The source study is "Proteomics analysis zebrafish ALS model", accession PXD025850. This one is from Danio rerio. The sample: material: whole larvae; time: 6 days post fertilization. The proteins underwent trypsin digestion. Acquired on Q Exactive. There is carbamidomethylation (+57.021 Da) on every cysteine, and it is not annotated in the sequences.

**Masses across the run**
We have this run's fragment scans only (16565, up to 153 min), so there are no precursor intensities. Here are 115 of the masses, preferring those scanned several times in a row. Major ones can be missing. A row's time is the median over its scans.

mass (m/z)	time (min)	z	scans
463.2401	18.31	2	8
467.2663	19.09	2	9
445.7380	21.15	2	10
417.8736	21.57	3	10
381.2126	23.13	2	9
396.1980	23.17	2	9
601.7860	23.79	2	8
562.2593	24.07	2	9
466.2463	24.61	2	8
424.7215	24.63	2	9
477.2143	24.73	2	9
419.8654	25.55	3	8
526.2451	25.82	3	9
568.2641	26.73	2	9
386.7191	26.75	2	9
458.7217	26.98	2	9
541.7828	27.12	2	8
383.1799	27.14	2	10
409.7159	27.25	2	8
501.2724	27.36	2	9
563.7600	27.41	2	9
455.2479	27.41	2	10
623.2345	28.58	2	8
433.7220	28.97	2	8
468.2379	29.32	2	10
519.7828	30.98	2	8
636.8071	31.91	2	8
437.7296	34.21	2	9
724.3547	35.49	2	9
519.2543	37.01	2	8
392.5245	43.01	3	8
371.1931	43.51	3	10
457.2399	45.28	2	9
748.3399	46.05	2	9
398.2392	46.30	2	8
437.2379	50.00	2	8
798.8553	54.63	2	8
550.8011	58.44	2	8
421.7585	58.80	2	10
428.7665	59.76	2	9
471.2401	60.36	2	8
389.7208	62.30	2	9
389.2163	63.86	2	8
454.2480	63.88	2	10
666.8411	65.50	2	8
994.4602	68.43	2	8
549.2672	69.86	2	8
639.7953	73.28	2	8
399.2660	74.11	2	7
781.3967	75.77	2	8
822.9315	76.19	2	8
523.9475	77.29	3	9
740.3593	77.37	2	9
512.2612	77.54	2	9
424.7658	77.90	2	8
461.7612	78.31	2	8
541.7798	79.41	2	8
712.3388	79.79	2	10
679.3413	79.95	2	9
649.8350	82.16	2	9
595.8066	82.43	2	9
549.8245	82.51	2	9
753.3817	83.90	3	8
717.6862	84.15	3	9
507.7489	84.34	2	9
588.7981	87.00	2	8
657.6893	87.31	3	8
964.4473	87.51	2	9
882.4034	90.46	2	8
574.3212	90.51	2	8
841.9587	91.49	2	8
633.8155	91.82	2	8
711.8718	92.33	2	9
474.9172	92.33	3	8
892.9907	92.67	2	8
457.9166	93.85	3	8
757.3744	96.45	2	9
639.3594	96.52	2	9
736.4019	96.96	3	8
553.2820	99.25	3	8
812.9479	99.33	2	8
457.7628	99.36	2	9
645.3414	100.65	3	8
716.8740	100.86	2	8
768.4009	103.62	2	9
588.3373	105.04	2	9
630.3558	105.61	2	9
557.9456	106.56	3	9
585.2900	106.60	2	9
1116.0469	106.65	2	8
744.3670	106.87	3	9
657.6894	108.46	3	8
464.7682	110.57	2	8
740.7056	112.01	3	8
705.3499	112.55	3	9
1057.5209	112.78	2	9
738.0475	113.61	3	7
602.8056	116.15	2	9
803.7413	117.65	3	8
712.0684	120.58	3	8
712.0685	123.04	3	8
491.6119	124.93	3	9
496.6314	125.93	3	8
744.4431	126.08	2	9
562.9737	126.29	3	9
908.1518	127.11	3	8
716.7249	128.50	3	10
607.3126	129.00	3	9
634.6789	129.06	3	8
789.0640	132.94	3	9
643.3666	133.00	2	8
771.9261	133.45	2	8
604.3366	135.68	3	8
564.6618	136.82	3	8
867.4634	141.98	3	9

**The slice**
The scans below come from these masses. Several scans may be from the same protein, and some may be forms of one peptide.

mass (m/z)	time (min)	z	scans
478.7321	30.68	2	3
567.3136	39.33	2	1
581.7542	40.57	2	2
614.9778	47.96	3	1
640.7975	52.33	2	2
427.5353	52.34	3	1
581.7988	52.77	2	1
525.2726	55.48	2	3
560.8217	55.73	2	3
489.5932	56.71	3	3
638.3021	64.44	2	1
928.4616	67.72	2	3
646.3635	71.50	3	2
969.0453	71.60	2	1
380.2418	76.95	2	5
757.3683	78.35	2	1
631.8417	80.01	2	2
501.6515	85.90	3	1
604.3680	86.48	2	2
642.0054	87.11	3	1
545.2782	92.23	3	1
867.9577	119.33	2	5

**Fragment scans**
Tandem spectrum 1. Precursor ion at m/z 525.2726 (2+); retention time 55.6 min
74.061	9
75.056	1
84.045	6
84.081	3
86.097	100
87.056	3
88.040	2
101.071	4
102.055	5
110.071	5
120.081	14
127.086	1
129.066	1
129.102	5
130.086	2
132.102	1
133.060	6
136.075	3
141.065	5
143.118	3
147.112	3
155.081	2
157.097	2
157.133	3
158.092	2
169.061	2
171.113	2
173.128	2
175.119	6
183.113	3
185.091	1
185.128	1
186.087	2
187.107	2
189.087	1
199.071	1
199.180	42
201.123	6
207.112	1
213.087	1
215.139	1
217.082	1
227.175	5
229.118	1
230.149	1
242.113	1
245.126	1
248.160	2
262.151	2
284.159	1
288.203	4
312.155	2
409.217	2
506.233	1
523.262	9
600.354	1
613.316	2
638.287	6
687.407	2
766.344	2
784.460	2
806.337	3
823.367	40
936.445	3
Proposed sequence: LIGQDNFSR (0.99)
Matched peaks:
y1+	175.119
y2+	262.151
y3+	409.217
y4+	523.262
y5+	638.287
y6+	766.344
y7+	823.367
y8+	936.445
b2+	227.175
y1-NH3+	158.092
y2-NH3+	245.126
y4-NH3+	506.233
y7-NH3+	806.337
a2+	199.180
internal IG-CO	143.118
internal IG	171.113
internal GQ	186.087
Imm-Q-NH3	84.045
Imm-L/I	86.097
Imm-N	87.056
Imm-D	88.040
Imm-Q	101.071
Imm-F	120.081

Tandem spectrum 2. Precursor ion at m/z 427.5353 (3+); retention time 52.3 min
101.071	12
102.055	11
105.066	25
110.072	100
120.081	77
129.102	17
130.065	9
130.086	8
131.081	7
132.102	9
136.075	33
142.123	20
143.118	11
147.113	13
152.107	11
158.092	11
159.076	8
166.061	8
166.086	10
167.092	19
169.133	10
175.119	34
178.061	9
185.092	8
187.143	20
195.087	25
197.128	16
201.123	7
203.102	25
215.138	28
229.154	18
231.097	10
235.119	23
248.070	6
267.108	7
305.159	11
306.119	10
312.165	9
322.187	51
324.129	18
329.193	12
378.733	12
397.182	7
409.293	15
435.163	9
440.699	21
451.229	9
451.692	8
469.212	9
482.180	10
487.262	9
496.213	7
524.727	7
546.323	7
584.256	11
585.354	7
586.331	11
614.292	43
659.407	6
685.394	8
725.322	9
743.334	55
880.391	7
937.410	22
Proposed sequence: LTEGHEYEFR (0.99)
Matched peaks:
y1+	175.119
y2+	322.187
y3+	451.229
y4+	614.292
y5+	743.334
y6+	880.391
y6++	440.699
y7+	937.410
y7++	469.212
y9++	584.256
b2+	215.138
y1-NH3+	158.092
y2-NH3+	305.159
y5-H2O+	725.322
y8-H2O++	524.727
b2-H2O+	197.128
a2+	187.143
internal GH-CO	167.092
internal GH	195.087
internal TE-CO	203.102
internal TE	231.097
internal HE	267.108
internal EGH-H2O	306.119
internal EGH	324.129
Imm-E	102.055
Imm-H	110.072
Imm-F	120.081
Imm-Y	136.075

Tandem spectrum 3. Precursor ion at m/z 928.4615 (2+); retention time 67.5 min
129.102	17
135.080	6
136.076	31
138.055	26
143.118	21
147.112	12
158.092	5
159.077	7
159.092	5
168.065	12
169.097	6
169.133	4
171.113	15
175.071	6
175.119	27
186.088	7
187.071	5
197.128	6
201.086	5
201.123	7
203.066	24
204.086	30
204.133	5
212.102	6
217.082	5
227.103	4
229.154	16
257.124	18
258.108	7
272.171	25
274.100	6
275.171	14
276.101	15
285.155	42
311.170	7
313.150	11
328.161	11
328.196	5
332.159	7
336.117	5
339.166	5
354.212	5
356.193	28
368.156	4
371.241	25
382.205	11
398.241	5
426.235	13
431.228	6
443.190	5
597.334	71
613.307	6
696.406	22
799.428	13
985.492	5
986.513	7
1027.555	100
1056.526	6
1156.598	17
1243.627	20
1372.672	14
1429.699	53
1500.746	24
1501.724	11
Proposed sequence: AVNAAGESEPAYVPEPVR (0.99)
Matched peaks:
y1+	175.119
y3+	371.241
y5+	597.334
y6+	696.406
y9+	1027.555
y10+	1156.598
y11+	1243.627
y12+	1372.672
y13+	1429.699
b2+	171.113
b3+	285.155
b4+	356.193
y1-NH3+	158.092
y3-NH3+	354.212
b4-NH3+	339.166
a2+	143.118
a4+	328.196
internal GE-CO	159.077
internal PA	169.097
internal VP-CO	169.133
internal NA	186.088
internal GE	187.071
internal VP	197.128
internal ES	217.082
internal EP	227.103
internal NAA	257.124
internal AGE	258.108
internal PAY	332.159
internal PAYV	431.228
Imm-Y	136.076

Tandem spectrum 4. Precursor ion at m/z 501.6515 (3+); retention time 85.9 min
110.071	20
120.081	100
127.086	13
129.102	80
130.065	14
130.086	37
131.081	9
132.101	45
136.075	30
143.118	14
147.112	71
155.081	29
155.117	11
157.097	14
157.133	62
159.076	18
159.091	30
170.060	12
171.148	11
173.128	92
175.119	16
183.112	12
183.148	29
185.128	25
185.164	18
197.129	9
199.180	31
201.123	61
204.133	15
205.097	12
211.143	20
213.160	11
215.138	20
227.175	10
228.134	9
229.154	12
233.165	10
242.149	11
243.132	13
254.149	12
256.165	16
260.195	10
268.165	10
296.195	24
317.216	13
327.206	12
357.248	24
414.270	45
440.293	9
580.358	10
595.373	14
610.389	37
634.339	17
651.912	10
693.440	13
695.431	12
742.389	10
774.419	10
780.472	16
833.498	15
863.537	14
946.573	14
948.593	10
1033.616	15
Proposed sequence: LSILGRPGVPVGPIK (0.99)
Matched peaks:
y1+	147.112
y2+	260.195
y3+	357.248
y4+	414.270
y6+	610.389
y9+	863.537
y12++	595.373
y13++	651.912
y14++	695.431
b2+	201.123
y1-H2O+	129.102
y1-NH3+	130.086
b2-H2O+	183.112
b3-H2O+	296.195
a2+	173.128
internal PGV	254.149
internal GPI	268.165

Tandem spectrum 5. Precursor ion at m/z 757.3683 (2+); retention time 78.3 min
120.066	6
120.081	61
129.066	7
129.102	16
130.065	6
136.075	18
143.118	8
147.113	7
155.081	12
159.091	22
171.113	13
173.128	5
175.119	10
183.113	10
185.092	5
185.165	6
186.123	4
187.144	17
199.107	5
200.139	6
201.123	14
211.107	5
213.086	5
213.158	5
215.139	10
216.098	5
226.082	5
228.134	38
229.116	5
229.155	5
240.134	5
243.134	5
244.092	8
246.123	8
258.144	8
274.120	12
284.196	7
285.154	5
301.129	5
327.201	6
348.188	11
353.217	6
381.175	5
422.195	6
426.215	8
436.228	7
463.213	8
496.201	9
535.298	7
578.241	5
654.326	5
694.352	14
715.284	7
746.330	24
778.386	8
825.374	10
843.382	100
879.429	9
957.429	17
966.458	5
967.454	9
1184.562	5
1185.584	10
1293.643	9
Proposed sequence: IGLSWNPPADDGGSK (0.99)
Matched peaks:
y1+	147.113
y4+	348.188
y5+	463.213
y6+	578.241
y8+	746.330
y9+	843.382
y9++	422.195
y10+	957.429
b2+	171.113
b3+	284.196
y1-H2O+	129.102
y9-H2O+	825.374
b4-H2O+	353.217
b6-NH3+	654.326
a2+	143.118
internal GLS-H2O	240.134
internal GLS	258.144
internal PPAD	381.175
internal PPADD	496.201
Imm-W	159.091

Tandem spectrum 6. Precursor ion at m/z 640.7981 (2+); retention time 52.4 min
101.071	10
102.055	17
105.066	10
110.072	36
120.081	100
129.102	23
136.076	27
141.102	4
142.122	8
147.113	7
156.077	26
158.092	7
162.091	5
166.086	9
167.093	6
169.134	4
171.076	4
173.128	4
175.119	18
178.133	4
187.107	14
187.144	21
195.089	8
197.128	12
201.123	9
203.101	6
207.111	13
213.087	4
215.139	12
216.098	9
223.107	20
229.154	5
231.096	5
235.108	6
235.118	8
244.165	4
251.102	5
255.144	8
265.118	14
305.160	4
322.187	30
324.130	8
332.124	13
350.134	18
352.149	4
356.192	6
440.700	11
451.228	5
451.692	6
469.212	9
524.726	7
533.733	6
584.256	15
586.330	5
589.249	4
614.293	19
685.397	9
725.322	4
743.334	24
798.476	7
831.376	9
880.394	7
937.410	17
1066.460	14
The same neutral mass as scan 2, at another charge and at about the same time. The peaks in common include scan 2's y3+, y4+, y5+, y6+, y6++, y7+, y7++ and y9++.
Proposed sequence: LTEGHEYEFR (0.99)
Matched peaks:
y1+	175.119
y2+	322.187
y3+	451.228
y4+	614.293
y5+	743.334
y6+	880.394
y6++	440.700
y7+	937.410
y7++	469.212
y8+	1066.460
y8++	533.733
y9++	584.256
b2+	215.139
y1-NH3+	158.092
y2-NH3+	305.160
y5-H2O+	725.322
y8-H2O++	524.726
b2-H2O+	197.128
a2+	187.144
internal GH-CO	167.093
internal GH	195.089
internal TE-CO	203.101
internal TE-H2O	213.087
internal TE	231.096
internal EGH	324.130
Imm-E	102.055
Imm-H	110.072
Imm-F	120.081
Imm-Y	136.076

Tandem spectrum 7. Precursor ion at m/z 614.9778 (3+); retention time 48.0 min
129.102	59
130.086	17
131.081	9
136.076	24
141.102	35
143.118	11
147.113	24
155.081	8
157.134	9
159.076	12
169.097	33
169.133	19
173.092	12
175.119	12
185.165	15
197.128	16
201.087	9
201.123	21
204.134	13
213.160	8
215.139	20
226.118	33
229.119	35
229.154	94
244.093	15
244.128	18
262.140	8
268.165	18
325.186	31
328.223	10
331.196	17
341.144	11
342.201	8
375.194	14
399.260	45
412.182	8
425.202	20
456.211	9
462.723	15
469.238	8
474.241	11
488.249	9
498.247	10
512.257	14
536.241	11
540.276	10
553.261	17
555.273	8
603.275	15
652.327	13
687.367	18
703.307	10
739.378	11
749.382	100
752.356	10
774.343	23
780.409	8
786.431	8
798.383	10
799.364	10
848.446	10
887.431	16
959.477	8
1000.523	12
Proposed sequence: APQDKPDDKVPVQYDK (0.99)
Matched peaks:
y1+	147.113
y2+	262.140
y3+	425.202
y4+	553.261
y5+	652.327
y6+	749.382
y6++	375.194
y7+	848.446
b2+	169.097
b4+	412.182
b5+	540.276
b7+	752.356
b9++	498.247
y1-H2O+	129.102
y1-NH3+	130.086
y2-H2O+	244.128
a2+	141.102
internal PVQ	325.186
internal PQD	341.144
internal DKPD	456.211
internal PQDK	469.238
internal PVQY	488.249
internal PDDKV	555.273
internal PVQYD	603.275
Imm-Y	136.076
Probable co-eluting peptide: VEIIANDQGNR [z=2] - y1+ 175.119, b2+ 229.119, b3+ 342.201, y4+ 474.241, y6+ 703.307, y7+ 774.343, y8+ 887.431

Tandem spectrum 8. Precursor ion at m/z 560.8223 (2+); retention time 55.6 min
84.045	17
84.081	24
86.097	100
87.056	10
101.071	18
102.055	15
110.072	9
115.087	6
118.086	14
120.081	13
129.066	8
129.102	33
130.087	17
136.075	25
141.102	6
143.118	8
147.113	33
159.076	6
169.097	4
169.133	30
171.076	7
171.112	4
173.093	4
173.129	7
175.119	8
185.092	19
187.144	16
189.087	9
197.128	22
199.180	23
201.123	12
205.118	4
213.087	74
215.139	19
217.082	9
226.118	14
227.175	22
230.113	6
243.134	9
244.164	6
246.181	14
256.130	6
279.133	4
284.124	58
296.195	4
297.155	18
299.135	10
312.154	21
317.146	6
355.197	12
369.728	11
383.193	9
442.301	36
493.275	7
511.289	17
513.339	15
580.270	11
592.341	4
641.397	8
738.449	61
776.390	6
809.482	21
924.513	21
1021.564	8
Proposed sequence: VPDAPQAPVVK (0.99)
Matched peaks:
y1+	147.113
y2+	246.181
y4+	442.301
y5+	513.339
y6+	641.397
y7+	738.449
y7++	369.728
y8+	809.482
y9+	924.513
y10+	1021.564
y10++	511.289
b2+	197.128
b3+	312.154
b4+	383.193
b8+	776.390
y1-H2O+	129.102
y1-NH3+	130.087
a2+	169.133
a4+	355.197
internal PDA	284.124
internal PVV	296.195
internal APQ	297.155
internal PQAPV	493.275
internal PDAPQA	580.270
internal PQAPVV	592.341
Imm-Q-NH3	84.045
Imm-K-NH3	84.081
Imm-Q	101.071

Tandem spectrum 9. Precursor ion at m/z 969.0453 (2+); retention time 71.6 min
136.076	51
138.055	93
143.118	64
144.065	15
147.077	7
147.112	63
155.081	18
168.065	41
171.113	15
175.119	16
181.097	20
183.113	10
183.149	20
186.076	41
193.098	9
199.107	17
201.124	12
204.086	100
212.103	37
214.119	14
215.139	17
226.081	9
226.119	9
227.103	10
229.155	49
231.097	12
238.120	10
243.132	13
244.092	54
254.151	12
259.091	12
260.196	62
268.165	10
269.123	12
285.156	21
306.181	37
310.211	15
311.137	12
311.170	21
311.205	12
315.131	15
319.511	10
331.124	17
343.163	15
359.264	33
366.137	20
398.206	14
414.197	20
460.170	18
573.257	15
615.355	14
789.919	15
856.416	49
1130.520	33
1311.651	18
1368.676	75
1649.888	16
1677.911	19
Proposed sequence: AVNEAGASRPSVTAGPIVIK (0.90)
Matched peaks:
y1+	147.112
y2+	260.196
y3+	359.264
b2+	171.113
b3+	285.156
b4+	414.197
b9+	856.416
b14+	1311.651
b15+	1368.676
b17++	789.919
b18+	1677.911
a2+	143.118
a18+	1649.888
internal AGP	226.119
internal GPI	268.165
internal PIV	310.211
internal NEA	315.131
internal VNE	343.163

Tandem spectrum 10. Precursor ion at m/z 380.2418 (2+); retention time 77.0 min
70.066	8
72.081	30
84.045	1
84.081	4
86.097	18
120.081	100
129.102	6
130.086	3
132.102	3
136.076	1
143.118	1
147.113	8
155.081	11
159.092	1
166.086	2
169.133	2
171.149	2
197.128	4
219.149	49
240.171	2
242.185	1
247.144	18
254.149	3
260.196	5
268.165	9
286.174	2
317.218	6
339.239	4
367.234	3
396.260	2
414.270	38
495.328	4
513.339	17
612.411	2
Proposed sequence: FVVPGLK (0.99)
Matched peaks:
y1+	147.113
y2+	260.196
y3+	317.218
y4+	414.270
y5+	513.339
y6+	612.411
b2+	247.144
y1-H2O+	129.102
y1-NH3+	130.086
y2-H2O+	242.185
y4-H2O+	396.260
a2+	219.149
internal PG	155.081
internal VP-CO	169.133
internal VP	197.128
internal VPG	254.149
internal PGL	268.165
internal VPGL	367.234
Imm-P	70.066
Imm-V	72.081
Imm-K-NH3	84.081
Imm-L/I	86.097
Imm-F	120.081

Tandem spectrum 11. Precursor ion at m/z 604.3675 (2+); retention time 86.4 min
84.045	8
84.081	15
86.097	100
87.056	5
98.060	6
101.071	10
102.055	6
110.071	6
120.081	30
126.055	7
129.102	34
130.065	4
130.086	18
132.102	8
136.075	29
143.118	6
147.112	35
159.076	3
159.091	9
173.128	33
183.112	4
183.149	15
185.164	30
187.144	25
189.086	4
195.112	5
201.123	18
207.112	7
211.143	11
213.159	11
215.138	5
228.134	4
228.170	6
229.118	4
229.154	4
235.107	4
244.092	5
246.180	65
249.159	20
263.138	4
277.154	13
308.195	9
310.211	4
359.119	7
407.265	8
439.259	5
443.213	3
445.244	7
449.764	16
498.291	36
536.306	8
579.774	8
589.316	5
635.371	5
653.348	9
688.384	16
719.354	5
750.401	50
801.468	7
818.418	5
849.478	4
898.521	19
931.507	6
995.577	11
Proposed sequence: LVPPIVEVDVK (0.99)
Matched peaks:
y1+	147.112
y2+	246.180
y5+	589.316
y6+	688.384
y7+	801.468
y8+	898.521
y8++	449.764
y9+	995.577
y9++	498.291
b2+	213.159
b3+	310.211
b4+	407.265
y1-H2O+	129.102
y1-NH3+	130.086
y2-H2O+	228.170
y2-NH3+	229.154
a2+	185.164
internal PI-CO	183.149
internal PP	195.112
internal VE-CO	201.123
internal PI	211.143
internal VE	229.118
internal PPI	308.195
internal VEVD	443.213
internal PPIVE	536.306
internal PPIVEV	635.371
internal PIVEVD	653.348
Imm-E-H2O	84.045
Imm-K-NH3	84.081
Imm-L/I	86.097
Imm-E	102.055

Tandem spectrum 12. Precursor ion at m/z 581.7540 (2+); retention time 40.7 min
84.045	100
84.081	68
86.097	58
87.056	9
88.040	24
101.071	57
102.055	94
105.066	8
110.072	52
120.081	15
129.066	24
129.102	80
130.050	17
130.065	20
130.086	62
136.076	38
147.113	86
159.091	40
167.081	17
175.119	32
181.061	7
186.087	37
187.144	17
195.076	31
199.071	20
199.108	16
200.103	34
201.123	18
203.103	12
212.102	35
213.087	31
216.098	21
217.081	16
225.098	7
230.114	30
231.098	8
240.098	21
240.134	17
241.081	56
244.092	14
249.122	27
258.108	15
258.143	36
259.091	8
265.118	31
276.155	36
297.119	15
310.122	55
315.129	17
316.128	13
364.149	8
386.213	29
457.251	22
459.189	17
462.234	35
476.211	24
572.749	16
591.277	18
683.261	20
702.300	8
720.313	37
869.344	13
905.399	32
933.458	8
Proposed sequence: QEGQEEWEK (0.99)
Matched peaks:
y1+	147.113
y2+	276.155
y3+	462.234
y4+	591.277
y5+	720.313
y7+	905.399
b2+	258.108
b3+	315.129
y1-H2O+	129.102
y1-NH3+	130.086
y2-H2O+	258.143
b2-H2O+	240.098
b2-NH3+	241.081
b3-H2O+	297.119
b6-H2O+	683.261
b7-H2O+	869.344
a1+	101.071
a2+	230.114
p-H2O++	572.749
Imm-E-H2O	84.045
Imm-K-NH3	84.081
Imm-E	102.055
Imm-W	159.091

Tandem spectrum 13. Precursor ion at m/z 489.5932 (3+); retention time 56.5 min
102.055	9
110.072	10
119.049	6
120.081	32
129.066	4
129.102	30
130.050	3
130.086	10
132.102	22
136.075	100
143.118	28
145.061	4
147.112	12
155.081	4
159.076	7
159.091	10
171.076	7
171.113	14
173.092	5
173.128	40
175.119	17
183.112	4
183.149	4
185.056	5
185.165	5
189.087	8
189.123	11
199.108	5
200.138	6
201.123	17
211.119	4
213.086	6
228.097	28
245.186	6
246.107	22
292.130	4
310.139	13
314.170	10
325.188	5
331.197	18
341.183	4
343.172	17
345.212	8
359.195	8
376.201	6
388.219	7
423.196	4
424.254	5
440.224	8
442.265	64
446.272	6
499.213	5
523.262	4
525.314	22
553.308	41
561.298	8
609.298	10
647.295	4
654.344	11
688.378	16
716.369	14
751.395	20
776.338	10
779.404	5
Proposed sequence: ARDPIYPPDPPTK (0.99)
Matched peaks:
y1+	147.112
y3+	345.212
y4+	442.265
y6+	654.344
y7+	751.395
y7++	376.201
b3+	343.172
b4+	440.224
b5+	553.308
b6+	716.369
y1-H2O+	129.102
y1-NH3+	130.086
y4-H2O+	424.254
b2-NH3+	211.119
b4-NH3+	423.196
a5+	525.314
a6+	688.378
internal PPD	310.139
Imm-Y	136.075

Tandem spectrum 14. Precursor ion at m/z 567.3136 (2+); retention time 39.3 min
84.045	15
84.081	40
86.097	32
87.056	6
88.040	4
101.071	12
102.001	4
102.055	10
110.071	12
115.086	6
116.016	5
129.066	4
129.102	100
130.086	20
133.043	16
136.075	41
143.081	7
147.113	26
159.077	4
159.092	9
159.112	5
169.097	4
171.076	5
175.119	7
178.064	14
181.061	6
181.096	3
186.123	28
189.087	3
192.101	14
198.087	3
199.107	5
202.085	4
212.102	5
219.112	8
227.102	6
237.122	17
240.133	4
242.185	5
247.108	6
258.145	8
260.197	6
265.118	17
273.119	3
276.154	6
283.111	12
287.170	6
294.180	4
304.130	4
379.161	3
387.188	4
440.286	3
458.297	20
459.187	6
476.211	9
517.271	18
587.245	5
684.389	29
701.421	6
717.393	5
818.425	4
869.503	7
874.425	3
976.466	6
Proposed sequence: YTGKPEPTIK (0.99)
Matched peaks:
y1+	147.113
y2+	260.197
y4+	458.297
y6+	684.389
y8+	869.503
b2+	265.118
b7++	387.188
b8+	874.425
y1-H2O+	129.102
y1-NH3+	130.086
y2-H2O+	242.185
y4-H2O+	440.286
b2-H2O+	247.108
b3-H2O+	304.130
a2+	237.122
internal TGK	287.170
Imm-E-H2O	84.045
Imm-K-NH3	84.081
Imm-L/I	86.097
Imm-E	102.055
Imm-Y	136.075

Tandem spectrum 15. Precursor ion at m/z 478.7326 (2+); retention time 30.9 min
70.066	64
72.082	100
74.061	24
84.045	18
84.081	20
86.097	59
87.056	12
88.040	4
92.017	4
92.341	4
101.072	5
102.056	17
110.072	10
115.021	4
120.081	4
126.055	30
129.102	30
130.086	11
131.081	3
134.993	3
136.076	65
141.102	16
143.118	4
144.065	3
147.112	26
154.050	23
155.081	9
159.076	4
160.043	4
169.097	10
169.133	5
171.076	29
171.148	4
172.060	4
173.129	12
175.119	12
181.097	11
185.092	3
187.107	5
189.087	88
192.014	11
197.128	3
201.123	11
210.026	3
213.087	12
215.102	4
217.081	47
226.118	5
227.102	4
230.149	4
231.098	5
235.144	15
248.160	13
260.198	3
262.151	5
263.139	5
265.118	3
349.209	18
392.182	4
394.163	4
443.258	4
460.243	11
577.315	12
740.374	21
Proposed sequence: SEYVETTK (0.98)
Matched peaks:
y1+	147.112
y2+	248.160
y3+	349.209
y5+	577.315
y6+	740.374
b2+	217.081
y1-H2O+	129.102
y1-NH3+	130.086
y2-H2O+	230.149
y4-H2O+	460.243
a2+	189.087
internal ET-H2O	213.087
internal ET	231.098
internal YV-CO	235.144
internal YV	263.139
internal EYV	392.182
Imm-V	72.082
Imm-T	74.061
Imm-E-H2O	84.045
Imm-K-NH3	84.081
Imm-E	102.056
Imm-Y	136.076

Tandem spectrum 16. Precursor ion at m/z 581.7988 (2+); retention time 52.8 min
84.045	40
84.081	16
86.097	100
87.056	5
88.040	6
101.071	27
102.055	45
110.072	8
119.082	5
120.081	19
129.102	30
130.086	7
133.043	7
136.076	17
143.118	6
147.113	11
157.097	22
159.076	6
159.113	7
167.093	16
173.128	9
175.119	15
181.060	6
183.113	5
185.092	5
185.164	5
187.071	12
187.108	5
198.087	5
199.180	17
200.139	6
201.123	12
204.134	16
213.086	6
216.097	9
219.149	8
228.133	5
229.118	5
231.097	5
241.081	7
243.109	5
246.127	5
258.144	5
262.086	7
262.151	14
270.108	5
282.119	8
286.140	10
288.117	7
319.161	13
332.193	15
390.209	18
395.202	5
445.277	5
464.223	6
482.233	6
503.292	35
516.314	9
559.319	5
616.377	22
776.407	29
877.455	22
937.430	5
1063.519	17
Proposed sequence: VGETCIIQSR (0.99)
Matched peaks:
y1+	175.119
y2+	262.151
y3+	390.209
y4+	503.292
y5+	616.377
y6+	776.407
y7+	877.455
y9+	1063.519
b2+	157.097
b3+	286.140
a2+	129.102
a3+	258.144
internal GE-CO	159.076
internal GE	187.071
internal QS-H2O	198.087
internal ET-H2O	213.086
internal QS	216.097
internal ET	231.097
internal TC	262.086
internal GET-H2O	270.108
internal GET	288.117
Imm-E-H2O	84.045
Imm-L/I	86.097
Imm-Q	101.071
Imm-E	102.055
Imm-C(cam)	133.043

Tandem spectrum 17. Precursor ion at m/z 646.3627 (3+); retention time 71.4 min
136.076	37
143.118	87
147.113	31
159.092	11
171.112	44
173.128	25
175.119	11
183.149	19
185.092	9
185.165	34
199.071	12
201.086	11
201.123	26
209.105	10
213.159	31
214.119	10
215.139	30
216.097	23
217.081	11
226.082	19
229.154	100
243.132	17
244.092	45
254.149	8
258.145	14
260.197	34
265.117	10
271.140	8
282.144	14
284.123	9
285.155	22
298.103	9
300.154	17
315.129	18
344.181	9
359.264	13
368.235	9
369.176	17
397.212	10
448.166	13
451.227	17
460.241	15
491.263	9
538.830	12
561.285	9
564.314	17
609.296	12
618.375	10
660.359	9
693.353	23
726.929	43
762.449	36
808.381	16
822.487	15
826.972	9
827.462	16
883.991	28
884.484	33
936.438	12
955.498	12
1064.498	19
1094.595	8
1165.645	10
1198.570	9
The same neutral mass as scan 9, in a different charge state and at about the same time. The peaks in common include that scan's b2+, b3+, y1+, y2+ and y3+.
Proposed sequence: AVNEAGASRPSVTAGPIVIK (0.90)
Matched peaks:
y1+	147.113
y2+	260.197
y3+	359.264
y15++	726.929
y16++	762.449
y17++	826.972
y18++	883.991
b2+	171.112
b3+	285.155
b12-H2O++	561.285
a2+	143.118
internal GAS	216.097
internal NEA	315.129

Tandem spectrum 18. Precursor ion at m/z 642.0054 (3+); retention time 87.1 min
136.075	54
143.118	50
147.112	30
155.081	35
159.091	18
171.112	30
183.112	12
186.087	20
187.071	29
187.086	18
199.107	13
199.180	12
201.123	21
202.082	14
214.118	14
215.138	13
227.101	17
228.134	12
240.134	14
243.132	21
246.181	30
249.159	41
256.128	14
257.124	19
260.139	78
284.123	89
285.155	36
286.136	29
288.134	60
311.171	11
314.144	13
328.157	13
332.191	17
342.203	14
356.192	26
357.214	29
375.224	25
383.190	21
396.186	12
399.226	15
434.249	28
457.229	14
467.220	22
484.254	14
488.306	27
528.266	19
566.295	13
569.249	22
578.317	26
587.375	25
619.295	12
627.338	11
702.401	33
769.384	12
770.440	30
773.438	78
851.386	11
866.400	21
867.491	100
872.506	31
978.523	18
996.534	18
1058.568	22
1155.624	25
Proposed sequence: AVNAAGVGEPGEVADVIEVK (0.99)
Matched peaks:
y1+	147.112
y2+	246.181
y3+	375.224
y4+	488.306
y5+	587.375
y6+	702.401
y7+	773.438
y8+	872.506
y10+	1058.568
y11+	1155.624
y11++	578.317
b2+	171.112
b3+	285.155
b4+	356.192
b6+	484.254
b9+	769.384
y3-H2O+	357.214
b6-NH3+	467.220
b7-NH3+	566.295
a2+	143.118
internal GVG	214.118
internal AGV	228.134
internal NAA	257.124
internal GEP	284.123
internal NAAG	314.144
internal VIE	342.203
internal VGEP	383.190
internal DVIE	457.229

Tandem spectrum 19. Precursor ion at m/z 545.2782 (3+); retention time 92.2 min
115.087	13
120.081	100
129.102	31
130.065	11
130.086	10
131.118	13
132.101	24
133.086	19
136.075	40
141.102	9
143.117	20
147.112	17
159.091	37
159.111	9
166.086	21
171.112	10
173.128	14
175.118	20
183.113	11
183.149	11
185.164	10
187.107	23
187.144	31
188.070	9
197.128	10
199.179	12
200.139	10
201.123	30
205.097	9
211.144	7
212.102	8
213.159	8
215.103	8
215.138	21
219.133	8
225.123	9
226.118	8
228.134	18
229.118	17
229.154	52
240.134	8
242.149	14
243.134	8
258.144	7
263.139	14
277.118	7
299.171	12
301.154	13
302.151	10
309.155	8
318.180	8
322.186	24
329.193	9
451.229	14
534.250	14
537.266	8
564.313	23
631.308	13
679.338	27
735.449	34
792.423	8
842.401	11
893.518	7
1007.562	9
Proposed sequence: KEFEPPNLDLEFR (0.99)
Matched peaks:
y1+	175.118
y2+	322.186
y3+	451.229
y3++	226.118
y4+	564.313
y5+	679.338
y6+	792.423
b2+	258.144
b4+	534.250
b5+	631.308
b7+	842.401
b2-H2O+	240.134
internal PPN	309.155
internal PPNLD	537.266
Imm-F	120.081

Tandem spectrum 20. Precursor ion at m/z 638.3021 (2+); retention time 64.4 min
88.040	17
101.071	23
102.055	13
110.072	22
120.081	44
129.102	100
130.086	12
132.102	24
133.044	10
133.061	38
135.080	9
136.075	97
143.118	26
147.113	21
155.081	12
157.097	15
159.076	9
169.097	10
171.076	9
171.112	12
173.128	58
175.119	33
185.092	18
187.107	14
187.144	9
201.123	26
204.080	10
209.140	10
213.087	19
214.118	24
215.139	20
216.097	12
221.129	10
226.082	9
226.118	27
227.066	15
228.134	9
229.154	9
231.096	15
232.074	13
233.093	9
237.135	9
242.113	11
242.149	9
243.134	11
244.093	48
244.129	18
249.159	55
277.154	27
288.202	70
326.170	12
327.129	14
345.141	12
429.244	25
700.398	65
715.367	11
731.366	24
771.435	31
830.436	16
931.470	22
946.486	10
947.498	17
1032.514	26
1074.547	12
Proposed sequence: DQTCAPSIDLR (0.99)
Matched peaks:
y1+	175.119
y2+	288.202
y6+	700.398
y7+	771.435
y8+	931.470
y9+	1032.514
b2+	244.093
b3+	345.141
b2-H2O+	226.082
b2-NH3+	227.066
b3-H2O+	327.129
a1+	88.040
a2+	216.097
Imm-Q	101.071
Imm-C(cam)	133.044

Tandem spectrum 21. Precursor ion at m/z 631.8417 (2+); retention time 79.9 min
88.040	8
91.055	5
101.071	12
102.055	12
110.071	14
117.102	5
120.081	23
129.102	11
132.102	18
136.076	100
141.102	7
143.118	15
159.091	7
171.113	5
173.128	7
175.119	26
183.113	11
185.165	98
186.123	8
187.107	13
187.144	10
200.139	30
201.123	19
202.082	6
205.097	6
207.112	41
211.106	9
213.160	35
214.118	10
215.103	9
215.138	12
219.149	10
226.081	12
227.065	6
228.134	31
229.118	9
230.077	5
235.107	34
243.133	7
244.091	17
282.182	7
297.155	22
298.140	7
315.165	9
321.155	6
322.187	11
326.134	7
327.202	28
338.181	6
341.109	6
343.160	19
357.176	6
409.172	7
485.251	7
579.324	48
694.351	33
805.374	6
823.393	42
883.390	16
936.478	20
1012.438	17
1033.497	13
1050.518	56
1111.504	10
Proposed sequence: VINLEDGALYR (0.99)
Matched peaks:
y1+	175.119
y2+	338.181
y5+	579.324
y6+	694.351
y7+	823.393
y8+	936.478
y9+	1050.518
b2+	213.160
b3+	327.202
y2-NH3+	321.155
y9-NH3+	1033.497
a2+	185.165
internal IN-CO	200.139
internal LE-CO	215.138
internal IN	228.134
internal LE	243.133
internal DGA	244.091
internal NLE	357.176
Imm-D	88.040
Imm-E	102.055
Imm-Y	136.076

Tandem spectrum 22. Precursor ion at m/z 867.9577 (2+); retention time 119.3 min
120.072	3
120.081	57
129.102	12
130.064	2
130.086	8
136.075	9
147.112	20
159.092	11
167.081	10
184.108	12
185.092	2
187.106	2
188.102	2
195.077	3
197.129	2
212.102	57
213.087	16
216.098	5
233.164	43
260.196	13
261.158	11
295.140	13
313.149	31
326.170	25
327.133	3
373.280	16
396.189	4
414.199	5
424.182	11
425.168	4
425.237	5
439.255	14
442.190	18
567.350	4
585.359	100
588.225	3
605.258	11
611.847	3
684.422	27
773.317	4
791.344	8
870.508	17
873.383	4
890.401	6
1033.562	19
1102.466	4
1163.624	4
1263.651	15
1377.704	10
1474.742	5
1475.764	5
Proposed sequence: IFPNTEYWVPDLLK (0.99)
Matched peaks:
y1+	147.112
y2+	260.196
y3+	373.280
y5+	585.359
y6+	684.422
y7+	870.508
y8+	1033.562
y10+	1263.651
y11+	1377.704
y12+	1474.742
b2+	261.158
y1-H2O+	129.102
y1-NH3+	130.086
y5-H2O+	567.350
a2+	233.164
internal PN-CO	184.108
internal PD-CO	185.092
internal NT-CO	188.102
internal VP	197.129
internal PN	212.102
internal PD	213.087
internal NT	216.098
internal PNT-H2O	295.140
internal PNT	313.149
internal PDL	326.170
internal VPDL	425.237
internal PDLL	439.255
internal PNTE	442.190
internal PNTEY	605.258
Imm-F	120.081
Imm-Y	136.075
Imm-W	159.092

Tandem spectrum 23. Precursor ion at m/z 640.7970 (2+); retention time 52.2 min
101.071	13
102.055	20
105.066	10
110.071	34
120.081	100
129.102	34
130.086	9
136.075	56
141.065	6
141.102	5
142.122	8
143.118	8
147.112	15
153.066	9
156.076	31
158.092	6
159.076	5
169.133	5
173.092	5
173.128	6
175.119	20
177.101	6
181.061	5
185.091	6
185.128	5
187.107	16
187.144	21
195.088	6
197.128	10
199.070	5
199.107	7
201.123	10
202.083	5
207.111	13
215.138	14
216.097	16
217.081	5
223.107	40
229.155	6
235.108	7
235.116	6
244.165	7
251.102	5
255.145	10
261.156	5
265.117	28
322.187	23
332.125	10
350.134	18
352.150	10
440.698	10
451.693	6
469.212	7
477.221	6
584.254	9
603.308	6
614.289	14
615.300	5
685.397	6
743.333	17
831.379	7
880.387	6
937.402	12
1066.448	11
Same precursor as scan 6 and at about the same time. The peaks in common include scan 6's y4+, y5+, y6+, y6++, y7+, y7++, y8+ and y9++.
Proposed sequence: LTEGHEYEFR (0.99)
Matched peaks:
y1+	175.119
y2+	322.187
y4+	614.289
y5+	743.333
y6+	880.387
y6++	440.698
y7+	937.402
y7++	469.212
y8+	1066.448
y9++	584.254
b2+	215.138
y1-NH3+	158.092
b2-H2O+	197.128
a2+	187.144
internal GH	195.088
Imm-E	102.055
Imm-H	110.071
Imm-F	120.081
Imm-Y	136.075

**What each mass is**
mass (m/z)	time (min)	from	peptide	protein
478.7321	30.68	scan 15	SEYVETTK	ttn.2
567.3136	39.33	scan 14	YTGKPEPTIK	ttn.2
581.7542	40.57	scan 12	QEGQEEWEK	ttn.2
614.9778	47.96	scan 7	APQDKPDDKVPVQYDK	ttn.2
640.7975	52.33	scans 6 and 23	LTEGHEYEFR	ttn.2
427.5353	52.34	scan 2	LTEGHEYEFR	ttn.2
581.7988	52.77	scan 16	VGETCIIQSR	ttn.2
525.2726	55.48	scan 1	LIGQDNFSR	ttn.2
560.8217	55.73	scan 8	VPDAPQAPVVK	ttn.2
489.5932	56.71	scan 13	ARDPIYPPDPPTK	ttn.2
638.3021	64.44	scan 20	DQTCAPSIDLR	ttn.2
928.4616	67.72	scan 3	AVNAAGESEPAYVPEPVR	ttn.2
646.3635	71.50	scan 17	AVNEAGASRPSVTAGPIVIK	ttn.2
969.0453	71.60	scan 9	AVNEAGASRPSVTAGPIVIK	ttn.2
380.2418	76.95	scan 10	FVVPGLK	ttn.2
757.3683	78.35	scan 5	IGLSWNPPADDGGSK	ttn.2
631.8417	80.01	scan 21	VINLEDGALYR	ttn.2
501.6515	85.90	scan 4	LSILGRPGVPVGPIK	ttn.2
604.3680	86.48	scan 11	LVPPIVEVDVK	ttn.2
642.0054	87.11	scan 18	AVNAAGVGEPGEVADVIEVK	ttn.2
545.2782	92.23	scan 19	KEFEPPNLDLEFR	ttn.2
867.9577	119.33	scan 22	IFPNTEYWVPDLLK	ttn.2

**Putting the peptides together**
- Scans 1, 2, 3, 4, 5, 6, 7, 8, 9, 10, 11, 12, 13, 14, 15, 16, 17, 18, 19, 20, 21, 22 and 23: 20 peptides of Titin isoform X1 (ttn.2, A0AC58GHF7). These scans cover residues 14701-14713, 14789-14819, 14849-14864, 14907-14921, 14930-14944, 14977-14986, 15157-15165, 15176-15182, 15193-15212, 15453-15461, 15510-15522, 15529-15548, 15708-15718, 15762-15775, 15873-15883, 15888-15905, 16089-16096 and 16202-16212 of its 31820 residues.